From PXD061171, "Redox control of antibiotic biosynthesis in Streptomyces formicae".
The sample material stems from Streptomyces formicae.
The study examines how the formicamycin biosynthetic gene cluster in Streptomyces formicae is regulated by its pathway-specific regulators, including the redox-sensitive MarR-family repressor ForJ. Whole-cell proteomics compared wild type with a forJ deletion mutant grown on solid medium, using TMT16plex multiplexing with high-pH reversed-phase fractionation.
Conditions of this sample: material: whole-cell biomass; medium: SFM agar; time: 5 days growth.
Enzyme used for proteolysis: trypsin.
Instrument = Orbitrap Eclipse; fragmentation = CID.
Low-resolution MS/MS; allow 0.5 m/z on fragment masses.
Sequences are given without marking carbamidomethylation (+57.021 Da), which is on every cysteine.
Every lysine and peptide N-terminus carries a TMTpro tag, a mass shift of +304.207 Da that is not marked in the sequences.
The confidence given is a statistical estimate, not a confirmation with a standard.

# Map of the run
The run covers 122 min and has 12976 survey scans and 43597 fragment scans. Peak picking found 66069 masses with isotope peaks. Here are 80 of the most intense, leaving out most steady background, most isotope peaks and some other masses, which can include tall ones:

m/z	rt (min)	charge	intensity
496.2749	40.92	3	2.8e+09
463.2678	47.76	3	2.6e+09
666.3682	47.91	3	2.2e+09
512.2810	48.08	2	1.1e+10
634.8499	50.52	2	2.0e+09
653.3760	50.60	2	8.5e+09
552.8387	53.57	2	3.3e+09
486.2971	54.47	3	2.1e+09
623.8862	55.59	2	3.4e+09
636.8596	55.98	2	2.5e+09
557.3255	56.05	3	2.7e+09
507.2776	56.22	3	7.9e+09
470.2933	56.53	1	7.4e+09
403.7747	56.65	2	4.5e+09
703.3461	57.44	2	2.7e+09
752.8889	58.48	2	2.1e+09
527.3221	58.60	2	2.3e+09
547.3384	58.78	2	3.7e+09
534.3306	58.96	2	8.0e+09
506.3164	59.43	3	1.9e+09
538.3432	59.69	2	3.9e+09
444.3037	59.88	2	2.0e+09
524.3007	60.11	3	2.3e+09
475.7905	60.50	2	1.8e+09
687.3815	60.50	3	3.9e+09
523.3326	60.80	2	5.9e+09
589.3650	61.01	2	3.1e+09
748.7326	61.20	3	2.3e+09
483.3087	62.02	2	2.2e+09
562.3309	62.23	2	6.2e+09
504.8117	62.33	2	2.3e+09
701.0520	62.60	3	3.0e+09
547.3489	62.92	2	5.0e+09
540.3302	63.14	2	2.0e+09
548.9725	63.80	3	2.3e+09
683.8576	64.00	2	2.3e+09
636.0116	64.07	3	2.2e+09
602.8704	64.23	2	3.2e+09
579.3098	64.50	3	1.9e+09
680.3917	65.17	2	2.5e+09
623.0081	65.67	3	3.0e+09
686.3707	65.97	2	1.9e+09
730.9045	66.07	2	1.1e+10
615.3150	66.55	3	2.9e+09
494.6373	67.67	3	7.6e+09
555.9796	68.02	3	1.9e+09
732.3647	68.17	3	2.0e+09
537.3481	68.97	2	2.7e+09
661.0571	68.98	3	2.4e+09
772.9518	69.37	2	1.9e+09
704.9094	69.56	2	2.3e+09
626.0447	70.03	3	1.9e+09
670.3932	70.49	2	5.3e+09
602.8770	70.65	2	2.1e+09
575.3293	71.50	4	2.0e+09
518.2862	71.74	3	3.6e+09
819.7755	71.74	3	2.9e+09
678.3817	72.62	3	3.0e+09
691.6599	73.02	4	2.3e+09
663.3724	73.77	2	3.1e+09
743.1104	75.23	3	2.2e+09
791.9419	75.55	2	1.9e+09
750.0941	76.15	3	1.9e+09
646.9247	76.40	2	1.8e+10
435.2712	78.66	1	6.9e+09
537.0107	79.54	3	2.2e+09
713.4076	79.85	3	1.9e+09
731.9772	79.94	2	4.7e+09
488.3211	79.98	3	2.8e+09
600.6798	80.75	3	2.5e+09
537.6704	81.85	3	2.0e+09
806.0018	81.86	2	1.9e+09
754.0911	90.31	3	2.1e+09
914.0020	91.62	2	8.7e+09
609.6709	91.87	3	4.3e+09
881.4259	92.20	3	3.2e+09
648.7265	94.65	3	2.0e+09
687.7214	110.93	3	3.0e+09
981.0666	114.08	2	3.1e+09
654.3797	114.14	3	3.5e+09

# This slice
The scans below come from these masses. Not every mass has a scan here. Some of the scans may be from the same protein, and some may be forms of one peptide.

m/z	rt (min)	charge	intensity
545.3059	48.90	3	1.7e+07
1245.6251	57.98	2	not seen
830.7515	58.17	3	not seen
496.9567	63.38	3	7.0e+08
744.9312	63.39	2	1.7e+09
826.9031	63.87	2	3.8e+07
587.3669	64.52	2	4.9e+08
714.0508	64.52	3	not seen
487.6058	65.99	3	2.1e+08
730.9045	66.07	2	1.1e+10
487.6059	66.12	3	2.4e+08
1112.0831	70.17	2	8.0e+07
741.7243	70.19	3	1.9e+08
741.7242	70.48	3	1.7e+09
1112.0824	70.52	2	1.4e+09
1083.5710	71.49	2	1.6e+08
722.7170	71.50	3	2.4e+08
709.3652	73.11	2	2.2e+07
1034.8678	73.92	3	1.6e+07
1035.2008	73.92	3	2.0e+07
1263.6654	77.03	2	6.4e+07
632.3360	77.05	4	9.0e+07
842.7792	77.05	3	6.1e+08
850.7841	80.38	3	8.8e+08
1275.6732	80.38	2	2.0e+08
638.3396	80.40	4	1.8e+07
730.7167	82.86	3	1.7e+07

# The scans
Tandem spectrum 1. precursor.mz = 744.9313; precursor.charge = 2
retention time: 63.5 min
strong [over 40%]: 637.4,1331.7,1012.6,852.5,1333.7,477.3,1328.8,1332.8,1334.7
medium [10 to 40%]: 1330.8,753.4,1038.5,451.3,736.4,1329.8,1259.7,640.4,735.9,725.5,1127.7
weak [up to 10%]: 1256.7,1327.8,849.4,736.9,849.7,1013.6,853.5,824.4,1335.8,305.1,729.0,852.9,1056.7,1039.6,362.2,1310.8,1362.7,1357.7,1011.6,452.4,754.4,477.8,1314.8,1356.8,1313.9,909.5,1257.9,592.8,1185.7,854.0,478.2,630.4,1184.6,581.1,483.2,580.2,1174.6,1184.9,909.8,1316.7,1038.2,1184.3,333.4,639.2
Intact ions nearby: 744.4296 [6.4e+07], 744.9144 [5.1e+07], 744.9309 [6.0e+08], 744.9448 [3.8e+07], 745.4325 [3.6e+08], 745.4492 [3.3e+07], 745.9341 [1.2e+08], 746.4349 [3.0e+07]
First choice: GDYLVGEK 99%
Fragment annotation: y3 (637.4) | y6 (1012.6) | b5 (852.5) | b2 (477.3) | b4 (753.4) | b7 (1038.5) | y1 (451.3) | y4 (736.4) | b3 (640.4) | p-18^2+ (735.9) | a4 (725.5) | y7 (1127.7) | y6 isotope (1013.6) | b7 isotope (1039.6) | b1 (362.2) | y1 isotope (452.4) | b4 isotope (754.4) | b6 (909.5)

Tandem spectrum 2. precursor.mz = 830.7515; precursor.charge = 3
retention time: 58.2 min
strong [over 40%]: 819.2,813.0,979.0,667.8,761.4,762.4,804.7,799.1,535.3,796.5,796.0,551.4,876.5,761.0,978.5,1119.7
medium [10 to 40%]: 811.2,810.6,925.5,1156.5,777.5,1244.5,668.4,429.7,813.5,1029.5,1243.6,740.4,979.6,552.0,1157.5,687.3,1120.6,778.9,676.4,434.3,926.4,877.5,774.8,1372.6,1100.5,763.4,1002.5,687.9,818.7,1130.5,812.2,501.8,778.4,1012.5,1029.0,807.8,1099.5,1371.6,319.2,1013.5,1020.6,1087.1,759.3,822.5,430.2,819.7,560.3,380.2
First choice: SGQVTVGSVQSGSSYNLTDSGR 99%
Fragment annotation: b17^2+ (979.0) | b11^2+ (667.8) | y7 (762.4) | y5 (535.3) | b6 (876.5) | b9 (1119.7) | y8 (925.5) | y11 (1156.5) | b5 (777.5) | y12 (1243.6) | y11 isotope (1157.5) | b12-18^2+ (687.3) | b9 isotope (1120.6) | b4 (676.4) | y4 (434.3) | y8 isotope (926.4) | b6 isotope (877.5) | y7 isotope (763.4) | b8-18 (1002.5) | b20^2+ (1130.5) | b5 isotope (778.4) | y9 (1012.5) | b18^2+ (1029.0) | y16^2+ (807.8) | y10 (1099.5) | y13 (1371.6) | y3 (319.2) | b8 (1020.6) | b3-17 or b9^2+ (560.3)

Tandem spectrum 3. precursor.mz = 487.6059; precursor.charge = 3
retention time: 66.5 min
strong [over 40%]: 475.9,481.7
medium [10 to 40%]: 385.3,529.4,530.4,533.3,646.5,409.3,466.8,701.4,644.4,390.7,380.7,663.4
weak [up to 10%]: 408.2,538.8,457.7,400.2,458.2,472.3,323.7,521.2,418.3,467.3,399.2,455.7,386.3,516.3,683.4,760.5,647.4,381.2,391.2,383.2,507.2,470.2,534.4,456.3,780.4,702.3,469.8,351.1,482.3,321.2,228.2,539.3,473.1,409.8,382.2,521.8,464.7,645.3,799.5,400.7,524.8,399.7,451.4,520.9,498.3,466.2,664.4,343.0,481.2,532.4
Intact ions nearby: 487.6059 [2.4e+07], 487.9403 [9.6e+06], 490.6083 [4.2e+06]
First choice: IDINGDGSPLR 99%
Fragment annotation: p-18^3+ (481.7) | y3 (385.3) | y5 (529.4) | b2 (533.3) | b3 (646.5) | b5^2+ (409.3) | b6^2+ (466.8) | y7 (701.4) | y6 (644.4) | b4^2+ (380.7) | y8^2+ (408.2) | b8^2+ (538.8) | b6-18^2+ (457.7) | y4 (472.3) | b1 (418.3) | y3 isotope (386.3) | b4 (760.5) | b3 isotope (647.4) | b2 isotope (534.4) | y7 isotope (702.3) | y4 isotope (473.1) | y9^2+ (464.7) | y6 isotope (645.3) | b5-18 (799.5)

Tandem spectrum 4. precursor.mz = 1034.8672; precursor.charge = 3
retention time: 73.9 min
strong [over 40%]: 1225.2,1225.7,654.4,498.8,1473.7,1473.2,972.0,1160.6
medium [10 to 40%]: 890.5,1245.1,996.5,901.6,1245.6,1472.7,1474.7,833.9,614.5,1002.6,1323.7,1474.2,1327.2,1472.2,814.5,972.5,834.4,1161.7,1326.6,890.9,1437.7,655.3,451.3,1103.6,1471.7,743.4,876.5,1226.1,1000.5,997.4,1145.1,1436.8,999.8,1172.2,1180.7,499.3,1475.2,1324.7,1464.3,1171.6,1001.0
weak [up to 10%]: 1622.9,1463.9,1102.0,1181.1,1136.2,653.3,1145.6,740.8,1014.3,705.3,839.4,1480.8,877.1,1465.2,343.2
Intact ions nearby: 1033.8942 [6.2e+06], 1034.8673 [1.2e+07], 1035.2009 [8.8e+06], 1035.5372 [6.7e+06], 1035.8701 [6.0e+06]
First choice: YADARN[+0.9840]GTLAAAGELYGTTSAEYK 95%
Fragment annotation: y21^2+ (1225.2) | b3 (654.4) | b6^2+ (498.8) | b16^2+ (972.0) | y8 (1160.6) | b15^2+ (890.5) | b22^2+ (1245.1) | b6 (996.5) | y5 (901.6) | b14^2+ (833.9) | y2 (614.5) | y6 (1002.6) | y9 (1323.7) | y4 (814.5) | y8 isotope (1161.7) | b23^2+ (1326.6) | b3 isotope (655.3) | y1 (451.3) | y7 (1103.6) | y3 (743.4) | b17^2+ (1000.5) | b6 isotope (997.4) | b20^2+ (1145.1) | y10 (1436.8) | b21^2+ or y20-18^2+ (1180.7) | y9 isotope (1324.7) | b21-18^2+ (1171.6) | y12 (1622.9) | b19^2+ (1102.0) | b20-18^2+ (1136.2) | b12^2+ (740.8) | b11^2+ (705.3) | b12 (1480.8)

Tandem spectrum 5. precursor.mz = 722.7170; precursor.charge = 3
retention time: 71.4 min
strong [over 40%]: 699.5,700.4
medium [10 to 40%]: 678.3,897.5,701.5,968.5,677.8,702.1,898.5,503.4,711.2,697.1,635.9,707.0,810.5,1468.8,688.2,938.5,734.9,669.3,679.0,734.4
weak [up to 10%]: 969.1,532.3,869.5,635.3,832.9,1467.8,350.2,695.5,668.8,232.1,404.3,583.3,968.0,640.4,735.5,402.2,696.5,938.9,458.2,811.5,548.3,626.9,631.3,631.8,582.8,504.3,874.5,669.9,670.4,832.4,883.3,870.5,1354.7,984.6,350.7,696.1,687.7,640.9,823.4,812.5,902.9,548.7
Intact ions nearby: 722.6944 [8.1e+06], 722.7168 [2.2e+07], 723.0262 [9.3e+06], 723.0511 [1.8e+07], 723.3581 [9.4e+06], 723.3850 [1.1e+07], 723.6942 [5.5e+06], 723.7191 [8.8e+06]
First choice: VQYDSPTSDGLPVTGIGR 99%
Fragment annotation: y7 (699.5) | y7 isotope (700.4) | b5 (897.5) | b10^2+ (677.8) | b5 isotope (898.5) | y5 (503.4) | b4 (810.5) | y14^2+ (679.0) | b11^2+ (734.4) | b2 (532.3) | y9 (869.5) | y13^2+ (635.3) | b11 (1467.8) | y7^2+ (350.2) | b3 (695.5) | y2 (232.1) | b1 (404.3) | b16^2+ (968.0) | b9-18^2+ (640.4) | y4 (402.2) | b4 isotope (811.5) | y5 isotope (504.3) | b13^2+ (832.4) | y9 isotope (870.5) | b10 (1354.7) | y10 (984.6)

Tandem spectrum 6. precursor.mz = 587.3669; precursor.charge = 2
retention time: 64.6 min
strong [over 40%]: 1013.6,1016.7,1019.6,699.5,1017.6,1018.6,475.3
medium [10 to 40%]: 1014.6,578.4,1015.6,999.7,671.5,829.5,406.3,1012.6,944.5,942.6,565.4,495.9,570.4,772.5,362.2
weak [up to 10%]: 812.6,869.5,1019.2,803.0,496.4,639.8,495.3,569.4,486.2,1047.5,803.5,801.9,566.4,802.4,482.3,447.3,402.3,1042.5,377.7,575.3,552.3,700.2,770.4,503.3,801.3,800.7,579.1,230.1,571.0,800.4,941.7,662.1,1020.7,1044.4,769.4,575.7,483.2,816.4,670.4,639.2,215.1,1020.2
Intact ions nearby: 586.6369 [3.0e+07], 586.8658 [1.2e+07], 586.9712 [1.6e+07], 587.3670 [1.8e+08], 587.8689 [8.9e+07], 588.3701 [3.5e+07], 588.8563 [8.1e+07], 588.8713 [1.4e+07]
Compared with scan 5, the neutral mass is about 992.41 Da lighter. The peaks in common include scan 5's y4, y5 and y7. Moved by the same mass: scan 5's b10 to 362.2 (b1 here), b11 to 475.3 (b2 here).
First choice: GLPVTGIGR 99%
Fragment annotation: y7 (699.5) | b2 (475.3) | p-18^2+ (578.4) | b8 (999.7) | b4 (671.5) | b6 (829.5) | b7 (942.6) | b5 (772.5) | b1 (362.2) | y8 (812.6) | y5-17 (486.2) | a2 (447.3) | y4 (402.3) | y5 (503.3) | y2-17 (215.1)

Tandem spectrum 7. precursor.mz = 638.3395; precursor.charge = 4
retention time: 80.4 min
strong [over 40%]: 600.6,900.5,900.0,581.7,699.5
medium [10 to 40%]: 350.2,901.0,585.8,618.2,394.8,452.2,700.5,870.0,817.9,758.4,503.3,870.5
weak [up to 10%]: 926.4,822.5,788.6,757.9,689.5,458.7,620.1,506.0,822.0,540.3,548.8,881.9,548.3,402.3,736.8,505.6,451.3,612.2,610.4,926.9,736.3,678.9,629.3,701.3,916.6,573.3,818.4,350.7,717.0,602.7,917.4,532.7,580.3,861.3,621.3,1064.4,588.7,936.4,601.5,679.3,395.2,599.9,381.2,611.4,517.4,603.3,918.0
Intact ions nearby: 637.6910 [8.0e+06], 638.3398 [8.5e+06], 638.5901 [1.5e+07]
Relative to scan 5, the neutral mass is about 384.20 Da heavier. Shared peaks include scan 5's y4, y5, y7, y7^2+ and y14^2+. Shifted by that mass, divided by the ion's charge: that scan's b1 to 788.6 (b5 here), b2 to 916.6 (b6 here), b10^2+ to 870.0 (b14^2+ here), b11^2+ to 926.4 (b15^2+ here).
First choice: VIN[+0.9840]GVQYDSPTSDGLPVTGIGR 95%
Fragment annotation: y7 (699.5) | y7^2+ (350.2) | b5^2+ (394.8) | y7 isotope (700.5) | b14^2+ (870.0) | y16^2+ (817.9) | y5 (503.3) | b15^2+ (926.4) | b5 (788.6) | b4 (689.5) | y17^2+ (881.9) | y4 (402.3) | y14^2+ (678.9) | b6 (916.6) | b2 (517.4)

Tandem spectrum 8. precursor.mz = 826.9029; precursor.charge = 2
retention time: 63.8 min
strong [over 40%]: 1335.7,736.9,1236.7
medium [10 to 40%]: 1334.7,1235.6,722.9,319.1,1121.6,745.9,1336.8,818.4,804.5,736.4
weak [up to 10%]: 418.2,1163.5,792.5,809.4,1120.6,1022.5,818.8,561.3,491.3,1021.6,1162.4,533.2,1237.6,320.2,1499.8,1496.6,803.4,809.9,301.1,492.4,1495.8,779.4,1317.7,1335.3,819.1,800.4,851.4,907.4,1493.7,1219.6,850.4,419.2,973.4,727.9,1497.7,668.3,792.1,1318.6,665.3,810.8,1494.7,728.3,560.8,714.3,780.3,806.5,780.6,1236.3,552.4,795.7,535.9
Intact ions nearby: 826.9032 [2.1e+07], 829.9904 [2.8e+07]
First choice: WSSNAGNVDVHY 99%
Fragment annotation: b10 (1334.7) | b9 (1235.6) | y2 (319.1) | b11^2+ (736.4) | y3 (418.2) | b8 (1120.6) | b1 (491.3) | y11 (1162.4) | y4 (533.2) | y7 (803.4) | y2-18 (301.1) | b4 (779.4) | b10-17 (1317.7) | b6 (907.4) | b5 (850.4) | b10-17 isotope (1318.6) | b3 (665.3) | y6-18 (728.3) | b4 isotope (780.3)

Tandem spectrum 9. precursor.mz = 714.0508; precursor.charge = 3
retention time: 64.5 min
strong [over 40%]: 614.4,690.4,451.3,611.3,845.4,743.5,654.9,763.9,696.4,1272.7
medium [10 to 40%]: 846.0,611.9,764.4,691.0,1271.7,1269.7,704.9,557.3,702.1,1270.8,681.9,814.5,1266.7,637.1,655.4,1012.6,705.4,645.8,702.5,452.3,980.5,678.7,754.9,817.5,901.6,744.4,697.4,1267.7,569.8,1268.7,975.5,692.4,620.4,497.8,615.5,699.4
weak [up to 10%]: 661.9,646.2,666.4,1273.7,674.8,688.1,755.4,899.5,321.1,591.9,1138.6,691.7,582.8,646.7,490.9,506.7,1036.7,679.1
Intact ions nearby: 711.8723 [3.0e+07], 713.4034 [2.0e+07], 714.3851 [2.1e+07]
Compared with scan 4, the neutral mass is about 962.45 Da lighter. Shared peaks include that scan's y1, y2, y3, y4 and y5. Shifted by that mass, divided by the ion's charge: scan 4's b16^2+ to 490.9 (b7^2+ here), b19^2+ to 620.4 (b10^2+ here), b22^2+ to 763.9 (b13^2+ here), b23^2+ to 845.4 (b14^2+ here).
First choice: AAAGELYGTTSAEYK 99%
Fragment annotation: y2 (614.4) | b12-18^2+ (690.4) | y1 (451.3) | b10-18^2+ (611.3) | b14^2+ (845.4) | y3 (743.5) | b11-18^2+ (654.9) | b13^2+ (763.9) | y4 (814.5) | y1 isotope (452.3) | b7 (980.5) | b13-18^2+ (754.9) | b6 (817.5) | y5 (901.6) | y3 isotope (744.4) | b9^2+ (569.8) | b10^2+ (620.4) | y2 isotope (615.5) | b12^2+ (699.4) | b9 (1138.6) | b7^2+ (490.9)

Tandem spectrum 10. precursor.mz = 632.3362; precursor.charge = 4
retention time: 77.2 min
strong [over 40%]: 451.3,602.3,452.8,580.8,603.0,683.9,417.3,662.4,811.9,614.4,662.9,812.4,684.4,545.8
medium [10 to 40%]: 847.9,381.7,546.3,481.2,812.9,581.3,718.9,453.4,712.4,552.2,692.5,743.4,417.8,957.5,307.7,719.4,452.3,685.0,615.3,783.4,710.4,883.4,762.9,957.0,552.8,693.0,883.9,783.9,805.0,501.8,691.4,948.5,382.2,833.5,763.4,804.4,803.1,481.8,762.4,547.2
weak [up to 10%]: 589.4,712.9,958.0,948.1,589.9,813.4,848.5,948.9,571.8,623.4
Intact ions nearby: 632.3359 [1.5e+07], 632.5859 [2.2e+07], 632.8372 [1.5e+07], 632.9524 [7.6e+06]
Against scan 4, the neutral mass is about 576.26 Da lighter. Recurring here: that scan's y1, y2 and y3. Shifted by that mass, divided by the ion's charge: that scan's b14^2+ to 545.8 (b9^2+ here), b15^2+ to 602.3 (b10^2+ here), b16^2+ to 683.9 (b11^2+ here), b17^2+ to 712.4 (b12^2+ here), b22^2+ to 957.0 (b17^2+ here).
First choice: N[+0.9840]GTLAAAGELYGTTSAEYK 95%
Fragment annotation: y1 (451.3) | b10^2+ (602.3) | y8^2+ (580.8) | b11^2+ (683.9) | y9^2+ (662.4) | y12^2+ (811.9) | y2 (614.4) | b9^2+ (545.8) | y13^2+ or b15-18^2+ (847.9) | y10^2+ (718.9) | b12^2+ (712.4) | y3 (743.4) | y1 isotope (452.3) | y2 isotope (615.3) | y11^2+ (783.4) | b13^2+ (762.9) | b17^2+ (957.0) | b4 (691.4) | b6 (833.5) | b5 (762.4)

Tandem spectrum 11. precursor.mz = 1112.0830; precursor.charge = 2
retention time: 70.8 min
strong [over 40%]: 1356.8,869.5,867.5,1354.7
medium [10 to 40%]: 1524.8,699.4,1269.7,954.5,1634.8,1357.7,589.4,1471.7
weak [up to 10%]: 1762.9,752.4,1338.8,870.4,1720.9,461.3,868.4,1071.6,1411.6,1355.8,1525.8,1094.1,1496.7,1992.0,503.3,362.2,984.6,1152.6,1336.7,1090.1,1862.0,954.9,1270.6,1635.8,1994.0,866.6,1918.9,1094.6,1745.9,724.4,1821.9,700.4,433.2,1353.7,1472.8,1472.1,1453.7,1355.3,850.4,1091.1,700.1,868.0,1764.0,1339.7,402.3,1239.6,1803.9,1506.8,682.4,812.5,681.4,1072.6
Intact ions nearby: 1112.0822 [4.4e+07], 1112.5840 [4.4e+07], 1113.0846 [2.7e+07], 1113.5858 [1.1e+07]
Against scan 5, the neutral mass is about 57.02 Da heavier. Shared peaks include scan 5's y4, y5, y7, y9 and y10. Moved by the same mass: that scan's b1 to 461.3 (b2 here), b2 to 589.4 (b3 here), b3 to 752.4 (b4 here), b4 to 867.5 (b5 here), b5 to 954.5 (b6 here).
First choice: GVQYDSPTSDGLPVTGIGR 99%
Fragment annotation: y14 (1356.8) | y9 (869.5) | b5 (867.5) | b10 (1354.7) | b12 (1524.8) | y7 (699.4) | y13 (1269.7) | b6 (954.5) | y16 (1634.8) | y14 isotope (1357.7) | b3 (589.4) | y15 (1471.7) | y17 (1762.9) | b4 (752.4) | y14-18 (1338.8) | y9 isotope (870.4) | b14 (1720.9) | b2 (461.3) | y11 (1071.6) | b11 (1411.6) | b12 isotope (1525.8) | a12 (1496.7) | b17 (1992.0) | y5 (503.3) | b1 (362.2) | y10 (984.6) | b8 (1152.6) | b10-18 (1336.7) | y13 isotope (1270.6) | y16 isotope (1635.8) | y17-17 (1745.9) | a4 (724.4) | b15 (1821.9) | a2 (433.2) | y15-18 (1453.7) | b5-17 (850.4) | y17 isotope (1764.0) | y4 (402.3) | b9 (1239.6) | b15-18 (1803.9) | b12-18 (1506.8) | y7-17 (682.4) | y8 (812.5) | y7-18 (681.4) | y11 isotope (1072.6)

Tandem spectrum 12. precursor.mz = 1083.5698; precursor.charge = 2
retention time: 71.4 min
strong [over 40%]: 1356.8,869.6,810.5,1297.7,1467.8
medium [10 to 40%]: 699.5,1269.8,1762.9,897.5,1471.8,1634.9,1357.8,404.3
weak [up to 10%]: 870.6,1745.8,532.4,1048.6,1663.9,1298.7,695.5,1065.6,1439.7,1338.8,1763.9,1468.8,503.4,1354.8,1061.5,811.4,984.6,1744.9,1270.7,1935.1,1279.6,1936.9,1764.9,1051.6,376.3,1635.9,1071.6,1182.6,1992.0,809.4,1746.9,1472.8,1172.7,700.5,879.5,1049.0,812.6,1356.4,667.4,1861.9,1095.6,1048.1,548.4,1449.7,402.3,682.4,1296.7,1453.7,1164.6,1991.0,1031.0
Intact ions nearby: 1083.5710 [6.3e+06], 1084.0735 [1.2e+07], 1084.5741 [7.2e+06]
Same neutral mass as scan 5, in a different charge state and at about the same time. Shared peaks include scan 5's b5, b10, b11, y4, y5, y7, y9 and y10.
First choice: VQYDSPTSDGLPVTGIGR 99%
Fragment annotation: y14 (1356.8) | y9 (869.6) | b4 (810.5) | b9 (1297.7) | b11 (1467.8) | y7 (699.5) | y13 (1269.8) | y17 (1762.9) | b5 (897.5) | y15 (1471.8) | y16 (1634.9) | y14 isotope (1357.8) | b1 (404.3) | y9 isotope (870.6) | y17-17 (1745.8) | b2 (532.4) | b13 (1663.9) | b9 isotope (1298.7) | b3 (695.5) | a11 (1439.7) | y14-18 (1338.8) | y17 isotope (1763.9) | b11 isotope (1468.8) | y5 (503.4) | b10 (1354.8) | b4 isotope (811.4) | y10 (984.6) | y17-18 (1744.9) | y13 isotope (1270.7) | b16 (1935.1) | b9-18 (1279.6) | a1 (376.3) | y16 isotope (1635.9) | y11 (1071.6) | b8 (1182.6) | b17 (1992.0) | y15 isotope (1472.8) | y12 (1172.7) | y7 isotope (700.5) | b5-18 (879.5) | a3 (667.4) | b7 (1095.6) | b11-18 (1449.7) | y4 (402.3) | y7-17 (682.4) | y15-18 (1453.7) | b8-18 (1164.6)

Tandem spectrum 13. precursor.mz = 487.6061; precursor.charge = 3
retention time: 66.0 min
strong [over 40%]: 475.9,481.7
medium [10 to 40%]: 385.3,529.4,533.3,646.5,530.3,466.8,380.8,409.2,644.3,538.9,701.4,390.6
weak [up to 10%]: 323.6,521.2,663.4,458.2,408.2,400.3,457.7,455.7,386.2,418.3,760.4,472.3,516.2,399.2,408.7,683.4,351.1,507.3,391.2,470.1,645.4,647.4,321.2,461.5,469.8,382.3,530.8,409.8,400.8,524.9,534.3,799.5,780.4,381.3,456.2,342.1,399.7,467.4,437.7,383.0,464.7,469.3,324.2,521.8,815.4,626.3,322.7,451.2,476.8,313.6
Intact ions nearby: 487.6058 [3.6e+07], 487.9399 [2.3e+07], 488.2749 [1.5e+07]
The same precursor as scan 3. Shared peaks include scan 3's b8^2+, y3, y4, y5, y6, y7, y8^2+ and y9^2+.
First choice: IDINGDGSPLR 99%
Fragment annotation: p-18^3+ (481.7) | y3 (385.3) | y5 (529.4) | b2 (533.3) | b3 (646.5) | b6^2+ (466.8) | b4^2+ (380.8) | b5^2+ (409.2) | y6 (644.3) | b8^2+ (538.9) | y7 (701.4) | y8^2+ (408.2) | y3 isotope (386.2) | b1 (418.3) | b4 (760.4) | y4 (472.3) | y6 isotope (645.4) | b3 isotope (647.4) | b2 isotope (534.3) | b5-18 (799.5) | y9^2+ (464.7) | y8 (815.4)

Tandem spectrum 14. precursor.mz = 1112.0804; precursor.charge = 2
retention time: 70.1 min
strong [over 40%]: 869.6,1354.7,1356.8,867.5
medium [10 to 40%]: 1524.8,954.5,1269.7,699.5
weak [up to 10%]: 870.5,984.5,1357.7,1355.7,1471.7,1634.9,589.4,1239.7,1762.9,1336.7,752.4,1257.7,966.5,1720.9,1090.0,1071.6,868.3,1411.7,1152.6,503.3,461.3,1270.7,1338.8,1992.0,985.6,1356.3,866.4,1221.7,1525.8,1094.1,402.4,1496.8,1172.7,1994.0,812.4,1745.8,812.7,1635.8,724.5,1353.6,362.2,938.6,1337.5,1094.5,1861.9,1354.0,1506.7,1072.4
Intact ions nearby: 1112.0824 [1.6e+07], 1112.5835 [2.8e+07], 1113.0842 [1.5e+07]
The same precursor as scan 11. Shared peaks include that scan's y9, y10, y11, y13, y14, y15, y16 and y17.
First choice: GVQYDSPTSDGLPVTGIGR 99%
Fragment annotation: y9 (869.6) | b10 (1354.7) | y14 (1356.8) | b5 (867.5) | b12 (1524.8) | b6 (954.5) | y13 (1269.7) | y7 (699.5) | y9 isotope (870.5) | y10 (984.5) | y14 isotope (1357.7) | b10 isotope (1355.7) | y15 (1471.7) | y16 (1634.9) | b3 (589.4) | b9 (1239.7) | y17 (1762.9) | b10-18 (1336.7) | b4 (752.4) | y10-18 (966.5) | b14 (1720.9) | y11 (1071.6) | b5 isotope (868.3) | b11 (1411.7) | b8 (1152.6) | y5 (503.3) | b2 (461.3) | y13 isotope (1270.7) | y14-18 (1338.8) | b17 (1992.0) | y10 isotope (985.6) | b9-18 (1221.7) | b12 isotope (1525.8) | y16 isotope (1635.8) | b1 (362.2) | b12-18 (1506.7)

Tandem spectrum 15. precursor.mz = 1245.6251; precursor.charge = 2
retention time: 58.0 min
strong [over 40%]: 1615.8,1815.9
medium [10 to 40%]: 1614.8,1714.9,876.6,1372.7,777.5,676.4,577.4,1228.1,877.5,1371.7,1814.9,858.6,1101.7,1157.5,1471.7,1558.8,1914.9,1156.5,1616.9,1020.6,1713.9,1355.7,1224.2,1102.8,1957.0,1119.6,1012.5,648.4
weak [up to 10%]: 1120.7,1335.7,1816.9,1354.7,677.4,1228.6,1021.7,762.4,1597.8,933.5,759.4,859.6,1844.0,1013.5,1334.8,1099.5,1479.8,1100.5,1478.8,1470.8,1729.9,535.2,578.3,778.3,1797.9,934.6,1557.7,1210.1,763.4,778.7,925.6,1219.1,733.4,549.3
The same neutral mass as scan 2, at another charge and at about the same time. Recurring here: scan 2's b9, y5, y7, y8, y9, y10, y11 and y13.
First choice: SGQVTVGSVQSGSSYNLTDSGR 99%
Fragment annotation: y16 (1614.8) | b6 (876.6) | b5 (777.5) | b4 (676.4) | b3 (577.4) | b6 isotope (877.5) | y13 (1371.7) | y18 (1814.9) | b6-18 (858.6) | b9-18 (1101.7) | y11 (1156.5) | b8 (1020.6) | y17 (1713.9) | b9-18 isotope (1102.8) | b9 (1119.6) | y9 (1012.5) | y6 or a4 (648.4) | y13-17 (1354.7) | b4 isotope (677.4) | y7 (762.4) | y16-17 (1597.8) | b7 (933.5) | b5-18 (759.4) | y9 isotope (1013.5) | b11 (1334.8) | y10 (1099.5) | b13 isotope (1479.8) | b13 (1478.8) | y14 (1470.8) | y5 (535.2) | b3 isotope (578.3) | b5 isotope (778.3) | y18-17 (1797.9) | b7 isotope (934.6) | y15 (1557.7) | y7 isotope (763.4) | y8 (925.6) | a3 (549.3)

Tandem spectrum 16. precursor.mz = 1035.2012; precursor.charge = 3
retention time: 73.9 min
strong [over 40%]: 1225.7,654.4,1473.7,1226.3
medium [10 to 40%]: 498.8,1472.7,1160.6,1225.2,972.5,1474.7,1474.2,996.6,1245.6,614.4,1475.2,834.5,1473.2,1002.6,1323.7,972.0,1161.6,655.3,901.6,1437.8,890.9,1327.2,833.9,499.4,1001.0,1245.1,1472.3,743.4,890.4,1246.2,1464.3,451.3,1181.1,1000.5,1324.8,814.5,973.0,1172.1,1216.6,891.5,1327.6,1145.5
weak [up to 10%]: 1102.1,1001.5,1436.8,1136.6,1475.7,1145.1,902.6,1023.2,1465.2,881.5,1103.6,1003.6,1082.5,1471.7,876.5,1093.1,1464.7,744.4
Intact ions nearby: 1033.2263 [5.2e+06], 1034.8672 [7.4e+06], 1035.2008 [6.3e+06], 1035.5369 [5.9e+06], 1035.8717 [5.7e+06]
First choice: YADARN[+0.9840]GTLAAAGELYGTTSAEYK with an M+1 precursor 90%
Fragment annotation: b3 (654.4) | b6^2+ (498.8) | y8 (1160.6) | y21^2+ (1225.2) | b6 (996.6) | b22^2+ (1245.6) | y2 (614.4) | y6 (1002.6) | y9 (1323.7) | b16^2+ (972.0) | y8 isotope (1161.6) | b3 isotope (655.3) | y5 (901.6) | b15^2+ (890.9) | b14^2+ (833.9) | b17^2+ (1001.0) | y3 (743.4) | y1 (451.3) | y9 isotope (1324.8) | y4 (814.5) | y10 (1436.8) | b20^2+ (1145.1) | y5 isotope (902.6) | b5 (881.5) | y7 (1103.6) | y6 isotope (1003.6) | y3 isotope (744.4)

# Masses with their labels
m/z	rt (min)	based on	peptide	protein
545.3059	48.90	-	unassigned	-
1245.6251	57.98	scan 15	SGQVTVGSVQSGSSYNLTDSGR	Neutral metalloproteinase (A0A291QGJ2)
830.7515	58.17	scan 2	SGQVTVGSVQSGSSYNLTDSGR	Neutral metalloproteinase (A0A291QGJ2)
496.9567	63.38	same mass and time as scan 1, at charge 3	GDYLVGEK	Neutral metalloproteinase (A0A291QGJ2)
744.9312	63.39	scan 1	GDYLVGEK	Neutral metalloproteinase (A0A291QGJ2)
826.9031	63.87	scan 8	WSSNAGNVDVHY	Neutral metalloproteinase (A0A291QGJ2)
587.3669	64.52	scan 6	GLPVTGIGR	Neutral metalloproteinase (A0A291QGJ2)
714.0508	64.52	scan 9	AAAGELYGTTSAEYK	Neutral metalloproteinase (A0A291QGJ2)
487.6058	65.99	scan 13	IDINGDGSPLR	Neutral metalloproteinase (A0A291QGJ2)
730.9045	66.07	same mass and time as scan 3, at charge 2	IDINGDGSPLR	Neutral metalloproteinase (A0A291QGJ2)
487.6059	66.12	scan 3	IDINGDGSPLR	Neutral metalloproteinase (A0A291QGJ2)
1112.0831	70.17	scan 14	GVQYDSPTSDGLPVTGIGR	Neutral metalloproteinase (A0A291QGJ2)
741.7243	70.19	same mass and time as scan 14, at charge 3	GVQYDSPTSDGLPVTGIGR	Neutral metalloproteinase (A0A291QGJ2)
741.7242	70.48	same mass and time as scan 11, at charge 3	GVQYDSPTSDGLPVTGIGR	Neutral metalloproteinase (A0A291QGJ2)
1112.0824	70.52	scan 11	GVQYDSPTSDGLPVTGIGR	Neutral metalloproteinase (A0A291QGJ2)
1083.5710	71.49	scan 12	VQYDSPTSDGLPVTGIGR	Neutral metalloproteinase (A0A291QGJ2)
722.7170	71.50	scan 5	VQYDSPTSDGLPVTGIGR	Neutral metalloproteinase (A0A291QGJ2)
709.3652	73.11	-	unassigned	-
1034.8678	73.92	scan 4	YADARN[+0.9840]GTLAAAGELYGTTSAEYK	Neutral metalloproteinase (A0A291QGJ2)
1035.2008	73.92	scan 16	YADARN[+0.9840]GTLAAAGELYGTTSAEYK with an M+1 precursor	Neutral metalloproteinase (A0A291QGJ2)
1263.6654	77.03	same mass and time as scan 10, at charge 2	N[+0.9840]GTLAAAGELYGTTSAEYK	Neutral metalloproteinase (A0A291QGJ2)
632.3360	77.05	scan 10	N[+0.9840]GTLAAAGELYGTTSAEYK	Neutral metalloproteinase (A0A291QGJ2)
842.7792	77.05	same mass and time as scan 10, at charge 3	N[+0.9840]GTLAAAGELYGTTSAEYK	Neutral metalloproteinase (A0A291QGJ2)
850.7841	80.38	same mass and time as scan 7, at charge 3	VIN[+0.9840]GVQYDSPTSDGLPVTGIGR	Neutral metalloproteinase (A0A291QGJ2)
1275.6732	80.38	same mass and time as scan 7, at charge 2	VIN[+0.9840]GVQYDSPTSDGLPVTGIGR	Neutral metalloproteinase (A0A291QGJ2)
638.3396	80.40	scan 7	VIN[+0.9840]GVQYDSPTSDGLPVTGIGR	Neutral metalloproteinase (A0A291QGJ2)
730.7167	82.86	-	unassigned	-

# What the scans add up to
- Scans 1, 2, 3, 4, 5, 6, 7, 8, 9, 10, 11, 12, 13, 14, 15 and 16: 11 peptides of Neutral metalloproteinase (KY5_5586c, A0A291QGJ2). These scans cover residues 236-257, 412-430, 445-456, 476-497 and 518-541 of its 677 residues.